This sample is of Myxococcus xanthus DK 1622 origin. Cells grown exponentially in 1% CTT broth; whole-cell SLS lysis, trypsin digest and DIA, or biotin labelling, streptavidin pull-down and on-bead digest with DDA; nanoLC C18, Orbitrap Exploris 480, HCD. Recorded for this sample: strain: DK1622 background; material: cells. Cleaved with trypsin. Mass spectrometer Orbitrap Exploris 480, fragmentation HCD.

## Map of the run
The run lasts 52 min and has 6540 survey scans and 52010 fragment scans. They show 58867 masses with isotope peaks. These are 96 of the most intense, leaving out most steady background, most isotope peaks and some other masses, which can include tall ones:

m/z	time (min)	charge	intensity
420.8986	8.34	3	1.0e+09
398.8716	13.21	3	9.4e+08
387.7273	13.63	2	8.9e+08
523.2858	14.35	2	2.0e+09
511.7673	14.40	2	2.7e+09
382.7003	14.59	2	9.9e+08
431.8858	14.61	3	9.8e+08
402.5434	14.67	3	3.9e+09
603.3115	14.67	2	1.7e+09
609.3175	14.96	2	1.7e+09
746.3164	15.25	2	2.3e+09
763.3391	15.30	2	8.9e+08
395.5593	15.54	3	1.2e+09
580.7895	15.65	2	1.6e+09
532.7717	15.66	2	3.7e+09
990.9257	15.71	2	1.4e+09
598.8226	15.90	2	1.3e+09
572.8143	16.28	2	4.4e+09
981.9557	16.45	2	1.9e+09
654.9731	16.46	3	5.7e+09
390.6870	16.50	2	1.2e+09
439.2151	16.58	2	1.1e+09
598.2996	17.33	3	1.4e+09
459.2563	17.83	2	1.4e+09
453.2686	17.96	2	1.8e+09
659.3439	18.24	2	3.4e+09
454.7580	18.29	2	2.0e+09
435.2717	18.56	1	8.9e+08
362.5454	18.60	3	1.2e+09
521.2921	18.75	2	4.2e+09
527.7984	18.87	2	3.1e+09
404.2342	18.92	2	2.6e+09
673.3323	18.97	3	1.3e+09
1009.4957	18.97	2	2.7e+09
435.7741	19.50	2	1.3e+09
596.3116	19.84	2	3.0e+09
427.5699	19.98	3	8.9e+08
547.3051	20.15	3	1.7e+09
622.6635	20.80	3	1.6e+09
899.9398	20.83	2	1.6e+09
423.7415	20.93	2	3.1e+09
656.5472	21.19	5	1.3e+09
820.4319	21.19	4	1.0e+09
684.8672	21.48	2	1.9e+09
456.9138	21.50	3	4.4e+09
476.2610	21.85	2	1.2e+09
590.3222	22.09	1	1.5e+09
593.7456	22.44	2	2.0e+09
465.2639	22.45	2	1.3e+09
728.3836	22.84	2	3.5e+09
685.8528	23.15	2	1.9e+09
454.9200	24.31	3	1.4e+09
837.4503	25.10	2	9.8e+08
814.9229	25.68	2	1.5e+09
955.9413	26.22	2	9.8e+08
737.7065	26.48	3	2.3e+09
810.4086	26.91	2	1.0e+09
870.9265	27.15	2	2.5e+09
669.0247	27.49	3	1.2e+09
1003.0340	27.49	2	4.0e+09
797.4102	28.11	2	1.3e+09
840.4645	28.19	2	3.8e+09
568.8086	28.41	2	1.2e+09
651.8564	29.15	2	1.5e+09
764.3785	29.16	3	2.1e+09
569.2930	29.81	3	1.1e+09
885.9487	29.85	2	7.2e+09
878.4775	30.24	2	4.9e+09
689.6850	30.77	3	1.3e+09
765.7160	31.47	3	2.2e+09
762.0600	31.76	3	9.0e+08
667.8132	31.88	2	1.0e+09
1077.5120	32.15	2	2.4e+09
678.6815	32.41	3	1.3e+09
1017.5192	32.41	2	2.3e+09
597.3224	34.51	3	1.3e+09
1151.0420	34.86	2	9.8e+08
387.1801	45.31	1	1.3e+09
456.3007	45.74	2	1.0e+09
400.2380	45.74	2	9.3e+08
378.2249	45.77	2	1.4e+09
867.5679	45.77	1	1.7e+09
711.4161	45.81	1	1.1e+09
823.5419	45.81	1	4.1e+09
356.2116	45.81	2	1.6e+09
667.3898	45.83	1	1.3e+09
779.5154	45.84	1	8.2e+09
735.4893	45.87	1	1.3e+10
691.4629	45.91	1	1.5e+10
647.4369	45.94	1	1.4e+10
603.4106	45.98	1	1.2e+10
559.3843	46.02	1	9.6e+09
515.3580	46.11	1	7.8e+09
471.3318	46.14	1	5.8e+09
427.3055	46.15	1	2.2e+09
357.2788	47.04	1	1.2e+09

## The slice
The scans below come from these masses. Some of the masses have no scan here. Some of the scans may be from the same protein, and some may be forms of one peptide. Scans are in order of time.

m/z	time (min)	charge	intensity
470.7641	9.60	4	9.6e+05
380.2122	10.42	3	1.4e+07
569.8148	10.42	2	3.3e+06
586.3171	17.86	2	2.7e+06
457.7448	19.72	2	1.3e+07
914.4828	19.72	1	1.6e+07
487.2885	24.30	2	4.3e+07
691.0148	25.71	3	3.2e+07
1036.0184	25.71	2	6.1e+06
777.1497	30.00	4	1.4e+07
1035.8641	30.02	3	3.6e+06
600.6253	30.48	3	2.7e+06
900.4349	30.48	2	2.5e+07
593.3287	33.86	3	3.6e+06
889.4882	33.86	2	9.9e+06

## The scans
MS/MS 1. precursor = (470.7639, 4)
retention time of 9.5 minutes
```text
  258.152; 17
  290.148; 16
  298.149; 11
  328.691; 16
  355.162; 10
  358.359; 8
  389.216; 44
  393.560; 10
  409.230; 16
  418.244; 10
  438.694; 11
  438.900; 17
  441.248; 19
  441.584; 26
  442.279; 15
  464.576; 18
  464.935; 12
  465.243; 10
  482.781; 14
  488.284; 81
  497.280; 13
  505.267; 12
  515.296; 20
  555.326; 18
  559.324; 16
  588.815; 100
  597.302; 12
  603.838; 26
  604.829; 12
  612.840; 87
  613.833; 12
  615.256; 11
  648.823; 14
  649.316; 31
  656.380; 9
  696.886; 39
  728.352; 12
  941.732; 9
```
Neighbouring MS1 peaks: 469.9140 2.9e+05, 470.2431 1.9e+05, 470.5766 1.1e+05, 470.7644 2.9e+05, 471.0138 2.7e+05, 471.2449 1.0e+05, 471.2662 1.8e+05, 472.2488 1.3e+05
ID: TRLENKKPAADPAVVDR
Estimated probability: 90%
Protein: Pentapeptide repeat protein (MXAN_5913, Q1CZX3)
Assignments: y2 = 290.148; y6(2+) = 328.691; internal PAAD = 355.162; y3 = 389.216; b12(3+) = 441.248; b12(3+) iso1 = 441.584; y4 = 488.284; b10(2+) = 555.326; y5 = 559.324; b5-NH3 = 597.302; b11-H2O(2+) = 603.838; b11(2+) = 612.840; y6 = 656.380; b13(2+) = 696.886

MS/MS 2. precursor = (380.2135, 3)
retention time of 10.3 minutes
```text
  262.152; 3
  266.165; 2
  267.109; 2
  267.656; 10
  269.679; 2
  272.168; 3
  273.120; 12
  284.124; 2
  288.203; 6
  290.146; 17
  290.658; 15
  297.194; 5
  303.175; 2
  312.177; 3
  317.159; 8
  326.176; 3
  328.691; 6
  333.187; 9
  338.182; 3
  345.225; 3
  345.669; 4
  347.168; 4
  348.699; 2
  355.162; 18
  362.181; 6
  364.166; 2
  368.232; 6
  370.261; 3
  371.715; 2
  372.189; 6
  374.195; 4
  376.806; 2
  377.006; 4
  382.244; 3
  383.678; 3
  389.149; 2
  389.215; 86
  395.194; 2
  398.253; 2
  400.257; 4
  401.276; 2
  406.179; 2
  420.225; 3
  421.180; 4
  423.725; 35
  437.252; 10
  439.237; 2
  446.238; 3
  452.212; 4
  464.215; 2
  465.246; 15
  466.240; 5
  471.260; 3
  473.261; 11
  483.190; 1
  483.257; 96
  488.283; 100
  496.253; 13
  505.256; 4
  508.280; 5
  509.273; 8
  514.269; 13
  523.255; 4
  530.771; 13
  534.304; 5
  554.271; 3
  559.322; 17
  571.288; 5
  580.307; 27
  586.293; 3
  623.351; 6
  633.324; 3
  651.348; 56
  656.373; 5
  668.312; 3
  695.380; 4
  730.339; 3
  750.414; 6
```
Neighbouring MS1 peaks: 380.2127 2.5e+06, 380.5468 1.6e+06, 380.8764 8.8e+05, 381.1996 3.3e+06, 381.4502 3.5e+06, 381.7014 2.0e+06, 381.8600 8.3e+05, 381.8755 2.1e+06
Relative to scan 1, the neutral mass is about 741.41 Da lighter. The peaks in common include that scan's y2, y3, y4, y5, y6 and y6(2+). Shifted by that mass, divided by the ion's charge: scan 1's b13(2+) to 326.176 (b7(2+) here).
ID: KPAADPAVVDR
Estimated probability: 99%
Protein: Pentapeptide repeat protein (MXAN_5913, Q1CZX3)
Assignments: y2-NH3 = 273.120; internal ADP = 284.124; y2 = 290.146; b6(2+) = 290.658; b3 = 297.194; b7(2+) = 326.176; y6(2+) = 328.691; internal PAAD = 355.162; b4 = 368.232; y3-NH3 = 372.189; y3 = 389.215; internal PAADP = 452.212; b5-H2O = 465.246; y4-NH3 = 471.260; b5 = 483.257; y4 = 488.283; internal PAADPA = 523.255; y5 = 559.322; b6 = 580.307; a7 = 623.351; b7 = 651.348; y6 = 656.373; b8 = 750.414

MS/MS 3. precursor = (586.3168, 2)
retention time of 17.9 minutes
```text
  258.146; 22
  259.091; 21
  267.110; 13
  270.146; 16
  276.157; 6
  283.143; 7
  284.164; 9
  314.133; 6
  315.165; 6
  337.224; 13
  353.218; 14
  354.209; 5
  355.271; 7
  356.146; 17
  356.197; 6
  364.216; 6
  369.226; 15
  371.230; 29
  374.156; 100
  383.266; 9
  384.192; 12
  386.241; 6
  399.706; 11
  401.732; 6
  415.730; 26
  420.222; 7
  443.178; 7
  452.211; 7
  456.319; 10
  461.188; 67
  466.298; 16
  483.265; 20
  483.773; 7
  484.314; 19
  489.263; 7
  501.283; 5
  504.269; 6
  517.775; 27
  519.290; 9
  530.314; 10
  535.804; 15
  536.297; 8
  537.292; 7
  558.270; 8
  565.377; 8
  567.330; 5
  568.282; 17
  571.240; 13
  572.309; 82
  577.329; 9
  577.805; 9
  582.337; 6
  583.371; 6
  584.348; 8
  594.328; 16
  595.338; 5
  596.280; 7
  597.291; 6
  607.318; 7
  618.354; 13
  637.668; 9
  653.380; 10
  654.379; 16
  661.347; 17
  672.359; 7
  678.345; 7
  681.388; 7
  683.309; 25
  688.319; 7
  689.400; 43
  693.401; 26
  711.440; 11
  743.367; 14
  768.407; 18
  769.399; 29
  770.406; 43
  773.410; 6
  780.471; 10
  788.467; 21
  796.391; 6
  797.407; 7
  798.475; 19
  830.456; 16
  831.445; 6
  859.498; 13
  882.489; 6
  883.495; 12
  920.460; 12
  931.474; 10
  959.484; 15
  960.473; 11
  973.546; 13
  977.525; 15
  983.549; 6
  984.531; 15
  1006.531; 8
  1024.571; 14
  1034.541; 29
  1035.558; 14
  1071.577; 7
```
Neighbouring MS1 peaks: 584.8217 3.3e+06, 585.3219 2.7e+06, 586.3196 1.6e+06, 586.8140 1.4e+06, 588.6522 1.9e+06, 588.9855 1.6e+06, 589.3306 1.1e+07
ID: EKLIVQSPEE
Estimated probability: 90%
Protein: Pentapeptide repeat protein (MXAN_5913, Q1CZX3)
Assignments: b2 = 258.146; y2-H2O = 259.091; internal SPE = 314.133; internal VQS = 315.165; b3-H2O = 353.218; internal KLI = 355.271; y3-H2O = 356.146; b3 = 371.230; y3 = 374.156; y4-H2O = 443.178; a4 = 456.319; y4 = 461.188; b4-H2O = 466.298; b4 = 484.314; b9-NH3(2+) = 504.269; b5-H2O = 565.377; y5-H2O = 571.240; parent-NH3(2+) = 577.805; y6 = 688.319; b6 = 711.440; b7-H2O = 780.471; b7 = 798.475; b9 = 1024.571
Likely also present: TPNAVAVVSGTR [z=2] - y4 = 420.222; y5 = 519.290; y6 = 618.354; y7 = 689.400; y8 = 788.467; y9 = 859.498; y10 = 973.546

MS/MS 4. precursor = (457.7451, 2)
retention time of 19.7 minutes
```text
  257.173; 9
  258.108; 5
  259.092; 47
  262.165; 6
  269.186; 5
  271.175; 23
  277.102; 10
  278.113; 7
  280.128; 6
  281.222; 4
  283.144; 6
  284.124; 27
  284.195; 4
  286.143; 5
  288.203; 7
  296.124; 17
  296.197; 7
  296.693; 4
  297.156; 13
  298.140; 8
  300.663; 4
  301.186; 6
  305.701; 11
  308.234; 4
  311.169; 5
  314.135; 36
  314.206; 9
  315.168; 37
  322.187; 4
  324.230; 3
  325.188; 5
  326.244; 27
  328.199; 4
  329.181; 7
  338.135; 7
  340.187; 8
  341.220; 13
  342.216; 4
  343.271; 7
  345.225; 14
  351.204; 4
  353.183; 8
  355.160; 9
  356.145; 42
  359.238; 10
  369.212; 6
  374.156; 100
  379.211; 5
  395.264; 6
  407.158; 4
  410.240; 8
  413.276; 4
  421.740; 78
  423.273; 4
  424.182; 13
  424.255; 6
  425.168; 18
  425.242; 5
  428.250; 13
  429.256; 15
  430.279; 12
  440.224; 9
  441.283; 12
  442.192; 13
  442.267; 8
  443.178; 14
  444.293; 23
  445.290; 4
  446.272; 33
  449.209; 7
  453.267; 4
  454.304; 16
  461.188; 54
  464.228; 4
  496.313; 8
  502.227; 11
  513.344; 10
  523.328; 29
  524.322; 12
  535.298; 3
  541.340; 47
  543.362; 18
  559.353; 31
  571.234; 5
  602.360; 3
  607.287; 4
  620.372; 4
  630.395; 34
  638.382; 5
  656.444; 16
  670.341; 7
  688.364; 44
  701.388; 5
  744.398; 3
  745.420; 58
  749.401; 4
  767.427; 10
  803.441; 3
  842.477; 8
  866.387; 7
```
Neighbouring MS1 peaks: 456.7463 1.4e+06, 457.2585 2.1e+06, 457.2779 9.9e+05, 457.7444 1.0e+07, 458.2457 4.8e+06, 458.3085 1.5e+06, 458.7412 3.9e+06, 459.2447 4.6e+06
Relative to scan 3, this peptide measures about 257.14 Da lighter. Recurring here: that scan's y3 and y4. Moved by the same mass: scan 3's b6 to 454.304 (b4 here), b7 to 541.340 (b5 here), b9 to 767.427 (b7 here).
ID: LIVQSPEE
Estimated probability: 99%
Protein: Pentapeptide repeat protein (MXAN_5913, Q1CZX3)
Assignments: y2-H2O = 259.092; y2 = 277.102; internal SPE-H2O = 296.124; internal VQS-H2O = 297.156; b3-H2O = 308.234; internal SPE = 314.135; internal VQS = 315.168; b3 = 326.244; internal IVQ = 341.220; y3-H2O = 356.145; y3 = 374.156; internal IVQS = 428.250; internal QSPE = 442.192; y4-H2O = 443.178; b4 = 454.304; y4 = 461.188; a5 = 513.344; b5-H2O = 523.328; b5 = 541.340; y5-H2O = 571.234; b6-H2O = 620.372; b6 = 638.382; b7 = 767.427

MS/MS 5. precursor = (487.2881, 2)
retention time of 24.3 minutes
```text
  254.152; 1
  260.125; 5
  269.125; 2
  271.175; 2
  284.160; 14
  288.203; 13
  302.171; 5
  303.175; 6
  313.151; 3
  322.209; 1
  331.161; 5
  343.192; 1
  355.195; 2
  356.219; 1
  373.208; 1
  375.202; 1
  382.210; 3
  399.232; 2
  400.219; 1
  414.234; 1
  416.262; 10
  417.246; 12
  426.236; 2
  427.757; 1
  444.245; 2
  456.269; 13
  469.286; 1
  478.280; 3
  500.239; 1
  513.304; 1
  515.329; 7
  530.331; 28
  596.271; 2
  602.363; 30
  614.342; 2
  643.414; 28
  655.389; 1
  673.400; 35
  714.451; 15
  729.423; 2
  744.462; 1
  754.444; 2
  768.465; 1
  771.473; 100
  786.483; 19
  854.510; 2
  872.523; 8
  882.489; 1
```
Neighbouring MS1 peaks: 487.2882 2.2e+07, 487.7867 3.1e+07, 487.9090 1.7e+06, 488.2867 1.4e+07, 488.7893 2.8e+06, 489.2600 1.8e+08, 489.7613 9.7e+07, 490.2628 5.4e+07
ID: TTGALLELR
Estimated probability: 99%
Protein: Pentapeptide repeat protein (MXAN_5913, Q1CZX3)
Assignments: b3 = 260.125; y2-NH3 = 271.175; y2 = 288.203; b4-H2O = 313.151; y5(2+) = 322.209; b4 = 331.161; internal LLE = 356.219; y3-H2O = 399.232; y3-NH3 = 400.219; y3 = 417.246; b5-H2O = 426.236; y8-H2O(2+) = 427.757; b5 = 444.245; parent-H2O(2+) = 478.280; y4-NH3 = 513.304; y4 = 530.331; y5 = 643.414; y6 = 714.451; y7-NH3 = 754.444; y7 = 771.473; y8-H2O = 854.510; y8 = 872.523

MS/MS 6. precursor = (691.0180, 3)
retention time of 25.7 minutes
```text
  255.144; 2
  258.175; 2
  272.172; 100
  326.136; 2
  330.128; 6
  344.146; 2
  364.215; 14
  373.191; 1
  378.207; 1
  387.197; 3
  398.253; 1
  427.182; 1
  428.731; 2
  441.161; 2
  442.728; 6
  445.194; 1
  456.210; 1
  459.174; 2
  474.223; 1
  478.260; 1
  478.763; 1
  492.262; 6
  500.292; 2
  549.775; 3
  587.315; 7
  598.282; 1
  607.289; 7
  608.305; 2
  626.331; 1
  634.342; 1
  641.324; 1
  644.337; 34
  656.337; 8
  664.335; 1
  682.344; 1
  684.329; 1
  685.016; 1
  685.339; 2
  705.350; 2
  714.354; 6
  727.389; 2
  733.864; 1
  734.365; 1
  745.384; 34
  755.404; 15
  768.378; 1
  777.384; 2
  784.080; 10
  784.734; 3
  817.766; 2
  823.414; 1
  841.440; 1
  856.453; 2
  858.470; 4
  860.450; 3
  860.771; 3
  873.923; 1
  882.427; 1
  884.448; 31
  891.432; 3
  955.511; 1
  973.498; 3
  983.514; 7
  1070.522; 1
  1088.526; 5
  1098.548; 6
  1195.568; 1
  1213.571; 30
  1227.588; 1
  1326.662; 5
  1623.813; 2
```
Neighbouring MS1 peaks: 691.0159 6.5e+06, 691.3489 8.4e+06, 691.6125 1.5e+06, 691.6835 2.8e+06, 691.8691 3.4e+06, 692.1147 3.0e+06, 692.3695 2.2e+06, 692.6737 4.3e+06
ID: GALREEVEVDDLTGSIDPR
Estimated probability: 99%
Protein: Pentapeptide repeat protein (MXAN_5913, Q1CZX3)
Assignments: y2-NH3 = 255.144; y2 = 272.172; internal EVD-H2O = 326.136; internal VDD = 330.128; internal EVD = 344.146; y7(2+) = 373.191; b7(2+) = 378.207; y3 = 387.197; b4 = 398.253; b8(2+) = 442.728; internal DDLT = 445.194; internal EVDD = 459.174; b9(2+) = 492.262; b10(2+) = 549.775; y5 = 587.315; b11-H2O(2+) = 598.282; b11(2+) = 607.289; y6-H2O = 626.331; y6 = 644.337; b6 = 656.337; parent-H2O(3+) = 685.016; parent-NH3(3+) = 685.339; b13-H2O(2+) = 705.350; b13(2+) = 714.354; b14-H2O(2+) = 733.864; b14-H2O(2+) iso1 = 734.365; y7 = 745.384; b7 = 755.404; b15-H2O(2+) = 777.384; y8-NH3 = 841.440; a8 = 856.453; y8 = 858.470; b8 = 884.448; b17-H2O(2+) = 891.432; y9 = 973.498; b9 = 983.514; y10-H2O = 1070.522; y10 = 1088.526; b10 = 1098.548; b11-H2O = 1195.568; b11 = 1213.571; b12 = 1326.662

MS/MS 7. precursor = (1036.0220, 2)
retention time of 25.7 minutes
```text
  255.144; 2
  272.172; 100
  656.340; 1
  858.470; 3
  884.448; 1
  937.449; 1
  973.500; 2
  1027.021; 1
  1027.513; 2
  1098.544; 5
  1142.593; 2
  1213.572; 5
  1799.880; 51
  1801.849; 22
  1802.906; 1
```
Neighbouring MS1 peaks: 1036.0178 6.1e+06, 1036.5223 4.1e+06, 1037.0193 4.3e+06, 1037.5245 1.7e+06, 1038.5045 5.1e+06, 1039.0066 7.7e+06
The same neutral mass as scan 6, in a different charge state and at about the same time. Recurring here: scan 6's b6, b8, b10, b11, y2, y8 and y9.
ID: GALREEVEVDDLTGSIDPR
Estimated probability: 90%
Protein: Pentapeptide repeat protein (MXAN_5913, Q1CZX3)
Assignments: y2-NH3 = 255.144; y2 = 272.172; b6 = 656.340; y8 = 858.470; b8 = 884.448; y9 = 973.500; parent-H2O(2+) = 1027.021; parent-NH3(2+) = 1027.513; b10 = 1098.544; b11 = 1213.572; b17 = 1799.880

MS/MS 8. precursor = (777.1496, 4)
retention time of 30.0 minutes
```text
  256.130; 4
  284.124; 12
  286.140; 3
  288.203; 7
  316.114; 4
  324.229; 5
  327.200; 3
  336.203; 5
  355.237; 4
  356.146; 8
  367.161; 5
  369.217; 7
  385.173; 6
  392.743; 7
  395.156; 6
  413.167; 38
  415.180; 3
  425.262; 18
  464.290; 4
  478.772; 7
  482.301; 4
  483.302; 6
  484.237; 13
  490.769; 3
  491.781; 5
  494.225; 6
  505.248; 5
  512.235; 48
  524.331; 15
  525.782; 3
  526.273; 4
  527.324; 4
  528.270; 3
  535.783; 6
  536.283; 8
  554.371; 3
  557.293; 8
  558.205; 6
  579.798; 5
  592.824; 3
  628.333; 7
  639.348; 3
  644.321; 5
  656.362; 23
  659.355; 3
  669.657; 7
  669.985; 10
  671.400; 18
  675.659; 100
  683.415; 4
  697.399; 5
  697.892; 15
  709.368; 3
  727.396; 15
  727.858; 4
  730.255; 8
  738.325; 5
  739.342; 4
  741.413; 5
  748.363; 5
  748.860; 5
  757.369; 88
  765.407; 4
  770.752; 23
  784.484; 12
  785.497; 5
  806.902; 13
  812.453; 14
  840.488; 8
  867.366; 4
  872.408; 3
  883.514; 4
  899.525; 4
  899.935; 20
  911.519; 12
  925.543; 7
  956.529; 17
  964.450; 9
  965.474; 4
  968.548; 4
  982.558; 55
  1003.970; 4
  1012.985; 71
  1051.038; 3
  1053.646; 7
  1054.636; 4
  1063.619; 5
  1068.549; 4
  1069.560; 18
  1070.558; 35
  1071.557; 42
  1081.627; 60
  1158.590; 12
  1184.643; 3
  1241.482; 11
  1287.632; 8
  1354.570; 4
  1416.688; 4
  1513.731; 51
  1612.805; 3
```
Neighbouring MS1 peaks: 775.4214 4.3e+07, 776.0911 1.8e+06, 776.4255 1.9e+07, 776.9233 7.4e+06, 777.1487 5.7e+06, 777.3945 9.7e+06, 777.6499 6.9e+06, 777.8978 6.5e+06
ID: VAALAKEELGVPEGEVPEESDGDLFVHLR
Estimated probability: 99%
Protein: Pentapeptide repeat protein (MXAN_5913, Q1CZX3)
Assignments: internal PEG = 284.124; internal GEV = 286.140; y2 = 288.203; internal EGE = 316.114; internal AALA = 327.200; y5(2+) = 336.203; b4 = 355.237; internal PEE = 356.146; y6(2+) = 392.743; internal PEGE = 413.167; internal EGEV = 415.180; y3 = 425.262; y8(2+) = 478.772; b10(2+) = 491.781; y13(3+) = 505.248; internal PEGEV = 512.235; y4 = 524.331; y9(2+) = 536.283; b6 = 554.371; internal PEESD = 558.205; y10(2+) = 579.798; y11(2+) = 644.321; y5 = 671.400; y18(3+) = 675.659; b7 = 683.415; y13-H2O(2+) = 748.363; y13-NH3(2+) = 748.860; y13(2+) = 757.369; y6 = 784.484; y14(2+) = 806.902; b8 = 812.453; y16(2+) = 899.935; b9 = 925.543; y8 = 956.529; y17(2+) = 964.450; b10 = 982.558; y18-H2O(2+) = 1003.970; y18(2+) = 1012.985; b11-H2O = 1063.619; y9 = 1071.557; b11 = 1081.627; y10 = 1158.590; y11 = 1287.632; y12 = 1416.688; y13 = 1513.731; y14 = 1612.805

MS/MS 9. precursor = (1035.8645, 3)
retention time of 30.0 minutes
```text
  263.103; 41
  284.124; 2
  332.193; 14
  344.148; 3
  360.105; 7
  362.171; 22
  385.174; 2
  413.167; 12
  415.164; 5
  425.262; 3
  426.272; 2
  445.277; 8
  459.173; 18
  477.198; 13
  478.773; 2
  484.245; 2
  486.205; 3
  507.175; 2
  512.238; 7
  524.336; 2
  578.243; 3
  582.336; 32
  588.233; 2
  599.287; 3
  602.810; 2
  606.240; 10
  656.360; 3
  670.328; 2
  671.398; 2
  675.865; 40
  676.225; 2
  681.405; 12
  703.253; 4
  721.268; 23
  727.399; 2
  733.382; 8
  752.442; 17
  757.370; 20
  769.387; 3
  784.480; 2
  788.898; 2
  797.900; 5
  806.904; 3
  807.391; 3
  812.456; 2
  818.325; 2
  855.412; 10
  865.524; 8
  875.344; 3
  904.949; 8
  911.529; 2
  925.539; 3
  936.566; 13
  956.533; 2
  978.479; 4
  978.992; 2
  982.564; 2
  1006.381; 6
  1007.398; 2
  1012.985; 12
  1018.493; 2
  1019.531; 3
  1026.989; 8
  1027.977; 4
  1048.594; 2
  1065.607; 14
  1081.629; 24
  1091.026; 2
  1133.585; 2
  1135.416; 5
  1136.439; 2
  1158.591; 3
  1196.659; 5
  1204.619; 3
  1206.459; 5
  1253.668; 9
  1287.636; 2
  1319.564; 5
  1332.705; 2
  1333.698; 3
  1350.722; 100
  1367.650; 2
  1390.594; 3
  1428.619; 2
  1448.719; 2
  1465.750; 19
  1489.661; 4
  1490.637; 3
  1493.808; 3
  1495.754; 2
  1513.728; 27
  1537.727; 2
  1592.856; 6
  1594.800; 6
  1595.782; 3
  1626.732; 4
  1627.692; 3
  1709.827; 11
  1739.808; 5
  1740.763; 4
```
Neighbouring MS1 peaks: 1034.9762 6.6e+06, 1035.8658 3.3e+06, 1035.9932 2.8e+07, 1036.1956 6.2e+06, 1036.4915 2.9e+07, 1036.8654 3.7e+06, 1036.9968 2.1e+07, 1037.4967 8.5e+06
The same neutral mass as scan 8, at another charge and at about the same time. Shared peaks include scan 8's y8, y8(2+), y10, y11, y13, y13(2+), y14(2+) and y18(2+).
ID: VAALAKEELGVPEGEVPEESDGDLFVHLR
Estimated probability: 99%
Protein: Pentapeptide repeat protein (MXAN_5913, Q1CZX3)
Assignments: y3 = 425.262; b5 = 426.272; y8(2+) = 478.773; y4 = 524.336; y5 = 671.398; y13(2+) = 757.370; y6 = 784.480; y14-H2O(2+) = 797.900; y14(2+) = 806.904; b8 = 812.456; b9 = 925.539; y8 = 956.533; b10 = 982.564; y18(2+) = 1012.985; b11 = 1081.629; y20(2+) = 1091.026; y10 = 1158.591; y11 = 1287.636; y25-NH3(2+) = 1367.650; b15 = 1493.808; y13 = 1513.728; b16 = 1592.856; y14-H2O = 1594.800; y14-NH3 = 1595.782
Likely also present: DFVDEDPGMEALAVHINAK [z=2] - b2 = 263.103; y3 = 332.193; b3 = 362.171; y4 = 445.277; b4 = 477.198; y5 = 582.336; b5 = 606.240; y6 = 681.405; b6 = 721.268; y7 = 752.442; b7 = 818.325; y8 = 865.524; b8 = 875.344; y9 = 936.566; b9 = 1006.381; y10 = 1065.607; b11 = 1206.459; y12 = 1253.668; y13 = 1350.722; b13 = 1390.594; y14 = 1465.750; b14 = 1489.661; y16 = 1709.827; b16 = 1739.808

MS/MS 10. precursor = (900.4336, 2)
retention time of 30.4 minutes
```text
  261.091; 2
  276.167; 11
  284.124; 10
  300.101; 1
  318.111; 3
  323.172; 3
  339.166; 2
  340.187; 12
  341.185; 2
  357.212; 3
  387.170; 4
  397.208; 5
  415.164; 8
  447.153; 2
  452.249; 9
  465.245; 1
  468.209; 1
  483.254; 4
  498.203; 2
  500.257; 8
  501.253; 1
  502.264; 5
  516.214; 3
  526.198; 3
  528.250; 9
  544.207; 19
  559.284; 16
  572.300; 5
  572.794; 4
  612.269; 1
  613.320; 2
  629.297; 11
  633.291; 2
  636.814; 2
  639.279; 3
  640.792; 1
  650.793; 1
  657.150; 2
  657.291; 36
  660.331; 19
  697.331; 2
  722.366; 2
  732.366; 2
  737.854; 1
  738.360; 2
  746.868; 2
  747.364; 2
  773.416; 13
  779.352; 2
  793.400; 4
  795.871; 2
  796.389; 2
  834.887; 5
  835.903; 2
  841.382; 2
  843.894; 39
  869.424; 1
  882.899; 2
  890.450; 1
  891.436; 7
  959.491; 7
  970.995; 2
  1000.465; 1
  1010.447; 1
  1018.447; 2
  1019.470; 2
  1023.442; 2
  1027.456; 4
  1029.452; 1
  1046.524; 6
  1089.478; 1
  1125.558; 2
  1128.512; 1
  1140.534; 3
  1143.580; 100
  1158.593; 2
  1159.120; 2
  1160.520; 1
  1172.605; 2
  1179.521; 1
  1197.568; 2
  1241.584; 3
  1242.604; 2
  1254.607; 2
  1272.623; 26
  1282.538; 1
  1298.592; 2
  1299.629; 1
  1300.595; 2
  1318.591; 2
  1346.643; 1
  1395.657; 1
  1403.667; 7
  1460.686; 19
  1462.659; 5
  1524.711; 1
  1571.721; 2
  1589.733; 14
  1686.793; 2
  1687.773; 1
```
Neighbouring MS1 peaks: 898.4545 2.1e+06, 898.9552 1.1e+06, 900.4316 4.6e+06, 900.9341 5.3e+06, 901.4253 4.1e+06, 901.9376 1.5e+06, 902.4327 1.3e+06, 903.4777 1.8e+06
ID: LPEGMEPSWLTGPETR
Estimated probability: 99%
Protein: Pentapeptide repeat protein (MXAN_5913, Q1CZX3)
Assignments: internal ME = 261.091; y2 = 276.167; internal PEG = 284.124; internal EGM-H2O = 300.101; internal EGM = 318.111; b3 = 340.187; b4 = 397.208; internal PEGM = 415.164; internal EGME = 447.153; a5 = 500.257; y4 = 502.264; b5 = 528.250; internal PEGME = 544.207; y5 = 559.284; y10(2+) = 572.300; a6 = 629.297; y11(2+) = 636.814; b6-H2O = 639.279; b6 = 657.291; y6 = 660.331; y7 = 773.416; y15-H2O(2+) = 834.887; b8 = 841.382; y15(2+) = 843.894; parent-H2O(2+) = 891.436; y8 = 959.491; b9 = 1027.456; y9 = 1046.524; y10-H2O = 1125.558; b10 = 1140.534; y10 = 1143.580; b11 = 1241.584; y11-H2O = 1254.607; y11 = 1272.623; b13 = 1395.657; y12 = 1403.667; y13 = 1460.686; b14 = 1524.711; y14-H2O = 1571.721; y14 = 1589.733; y15 = 1686.793

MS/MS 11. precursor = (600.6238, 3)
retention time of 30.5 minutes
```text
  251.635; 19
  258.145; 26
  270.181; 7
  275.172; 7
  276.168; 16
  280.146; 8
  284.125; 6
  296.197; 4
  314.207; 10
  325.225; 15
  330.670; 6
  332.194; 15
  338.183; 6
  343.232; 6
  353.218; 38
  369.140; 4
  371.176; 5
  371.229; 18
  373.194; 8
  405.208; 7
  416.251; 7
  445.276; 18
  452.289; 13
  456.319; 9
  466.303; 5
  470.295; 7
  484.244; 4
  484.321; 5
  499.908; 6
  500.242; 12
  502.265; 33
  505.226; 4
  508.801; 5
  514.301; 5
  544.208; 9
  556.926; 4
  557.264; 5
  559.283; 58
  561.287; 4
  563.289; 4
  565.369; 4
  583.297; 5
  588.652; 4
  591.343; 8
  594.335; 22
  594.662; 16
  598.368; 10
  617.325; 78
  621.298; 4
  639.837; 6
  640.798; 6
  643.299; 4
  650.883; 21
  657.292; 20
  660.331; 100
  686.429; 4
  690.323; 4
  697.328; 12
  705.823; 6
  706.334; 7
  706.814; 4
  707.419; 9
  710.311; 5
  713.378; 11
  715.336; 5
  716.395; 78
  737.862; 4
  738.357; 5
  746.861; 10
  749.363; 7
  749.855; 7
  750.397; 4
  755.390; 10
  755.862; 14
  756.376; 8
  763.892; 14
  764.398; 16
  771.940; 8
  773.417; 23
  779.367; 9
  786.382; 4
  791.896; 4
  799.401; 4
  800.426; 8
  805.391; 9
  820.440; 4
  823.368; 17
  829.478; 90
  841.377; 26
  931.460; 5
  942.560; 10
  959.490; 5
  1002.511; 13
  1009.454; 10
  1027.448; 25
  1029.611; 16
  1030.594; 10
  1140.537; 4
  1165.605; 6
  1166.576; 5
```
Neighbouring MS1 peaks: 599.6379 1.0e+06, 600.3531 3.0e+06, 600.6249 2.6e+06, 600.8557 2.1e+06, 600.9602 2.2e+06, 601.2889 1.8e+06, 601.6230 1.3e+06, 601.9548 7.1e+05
The same neutral mass as scan 10, in a different charge state and at about the same time. Recurring here: scan 10's b9, b10, y2, y4, y5, y6, y7 and y8.
ID: LPEGMEPSWLTGPETR
Estimated probability: 99%
Protein: Pentapeptide repeat protein (MXAN_5913, Q1CZX3)
Assignments: y4(2+) = 251.635; y2 = 276.168; y5(2+) = 280.146; internal PEG = 284.125; y6(2+) = 330.670; y3 = 405.208; y4 = 502.265; internal PEGME = 544.208; y5 = 559.283; y10-H2O(2+) = 563.289; y6-NH3 = 643.299; b6 = 657.292; y6 = 660.331; y7 = 773.417; b8-H2O = 823.368; b8 = 841.377; y8 = 959.490; b9-H2O = 1009.454; b9 = 1027.448; b10 = 1140.537
Likely also present: GLSILVGDIGAGK [z=2] - b3 = 258.145; y3 = 275.172; y4 = 332.194; b4 = 371.229; y5 = 445.276; y7 = 617.325; y8 = 716.395; y9 = 829.478; y10 = 942.560

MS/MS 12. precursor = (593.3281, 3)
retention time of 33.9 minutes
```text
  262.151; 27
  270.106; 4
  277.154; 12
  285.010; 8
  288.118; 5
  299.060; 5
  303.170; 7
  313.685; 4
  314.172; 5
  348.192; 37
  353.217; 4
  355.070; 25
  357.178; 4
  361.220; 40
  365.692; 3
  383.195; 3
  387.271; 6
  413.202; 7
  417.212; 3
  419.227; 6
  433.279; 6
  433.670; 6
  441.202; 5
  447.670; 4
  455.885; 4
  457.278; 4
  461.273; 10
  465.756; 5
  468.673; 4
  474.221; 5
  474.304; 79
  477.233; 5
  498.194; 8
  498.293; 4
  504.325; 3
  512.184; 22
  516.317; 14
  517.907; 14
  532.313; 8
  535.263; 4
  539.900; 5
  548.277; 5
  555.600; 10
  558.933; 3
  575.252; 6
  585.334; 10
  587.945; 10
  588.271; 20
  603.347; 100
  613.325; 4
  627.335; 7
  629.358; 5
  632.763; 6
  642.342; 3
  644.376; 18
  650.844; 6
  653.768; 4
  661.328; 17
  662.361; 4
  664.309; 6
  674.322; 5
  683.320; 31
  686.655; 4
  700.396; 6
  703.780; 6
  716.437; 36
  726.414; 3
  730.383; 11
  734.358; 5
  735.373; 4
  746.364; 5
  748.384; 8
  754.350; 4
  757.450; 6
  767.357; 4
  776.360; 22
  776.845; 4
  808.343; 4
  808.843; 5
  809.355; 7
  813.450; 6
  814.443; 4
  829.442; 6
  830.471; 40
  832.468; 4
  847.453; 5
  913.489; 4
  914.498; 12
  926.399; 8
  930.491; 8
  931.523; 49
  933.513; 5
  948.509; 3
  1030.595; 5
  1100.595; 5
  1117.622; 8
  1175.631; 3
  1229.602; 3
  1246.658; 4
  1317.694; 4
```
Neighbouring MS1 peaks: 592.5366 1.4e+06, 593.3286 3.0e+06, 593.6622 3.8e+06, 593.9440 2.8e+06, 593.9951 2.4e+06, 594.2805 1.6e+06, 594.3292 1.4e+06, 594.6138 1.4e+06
ID: LAYLAESVTNLELVSR
Estimated probability: 99%
Protein: Pentapeptide repeat protein (MXAN_5913, Q1CZX3)
Assignments: y2 = 262.151; internal AES-H2O = 270.106; internal YL = 277.154; internal AES = 288.118; internal LAE = 314.172; b3 = 348.192; internal NLE = 357.178; y3 = 361.220; internal AYLA = 419.227; a4 = 433.279; y4-NH3 = 457.278; b4 = 461.273; y4 = 474.304; internal YLAE = 477.233; b5 = 532.313; y5-H2O = 585.334; y5 = 603.347; y12-NH3(2+) = 650.844; y6 = 716.437; b7-H2O = 730.383; b7 = 748.384; y7-NH3 = 813.450; b8-H2O = 829.442; y7 = 830.471; b8 = 847.453; y8-NH3 = 914.498; b9-H2O = 930.491; y8 = 931.523; b9 = 948.509; y9 = 1030.595; y10-NH3 = 1100.595; y10 = 1117.622; b11 = 1175.631; y11 = 1246.658; y12 = 1317.694

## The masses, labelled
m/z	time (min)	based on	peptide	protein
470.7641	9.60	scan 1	TRLENKKPAADPAVVDR	Pentapeptide repeat protein (Q1CZX3)
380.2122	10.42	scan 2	KPAADPAVVDR	Pentapeptide repeat protein (Q1CZX3)
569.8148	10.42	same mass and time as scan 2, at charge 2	KPAADPAVVDR	Pentapeptide repeat protein (Q1CZX3)
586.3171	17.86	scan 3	EKLIVQSPEE	Pentapeptide repeat protein (Q1CZX3)
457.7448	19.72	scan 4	LIVQSPEE	Pentapeptide repeat protein (Q1CZX3)
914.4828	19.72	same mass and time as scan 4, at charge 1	LIVQSPEE	Pentapeptide repeat protein (Q1CZX3)
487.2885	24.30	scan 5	TTGALLELR	Pentapeptide repeat protein (Q1CZX3)
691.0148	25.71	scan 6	GALREEVEVDDLTGSIDPR	Pentapeptide repeat protein (Q1CZX3)
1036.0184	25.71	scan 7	GALREEVEVDDLTGSIDPR	Pentapeptide repeat protein (Q1CZX3)
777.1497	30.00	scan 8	VAALAKEELGVPEGEVPEESDGDLFVHLR	Pentapeptide repeat protein (Q1CZX3)
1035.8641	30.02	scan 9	VAALAKEELGVPEGEVPEESDGDLFVHLR	Pentapeptide repeat protein (Q1CZX3)
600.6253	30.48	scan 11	LPEGMEPSWLTGPETR	Pentapeptide repeat protein (Q1CZX3)
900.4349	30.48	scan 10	LPEGMEPSWLTGPETR	Pentapeptide repeat protein (Q1CZX3)
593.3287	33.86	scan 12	LAYLAESVTNLELVSR	Pentapeptide repeat protein (Q1CZX3)
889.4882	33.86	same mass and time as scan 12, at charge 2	LAYLAESVTNLELVSR	Pentapeptide repeat protein (Q1CZX3)

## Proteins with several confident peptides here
- Scans 1, 2, 3, 4, 5, 6, 7, 8, 9, 10, 11 and 12: 9 peptides of Pentapeptide repeat protein (MXAN_5913, Q1CZX3). These scans cover residues 244-260, 298-325, 405-436, 458-486 and 493-502 of its 502 residues.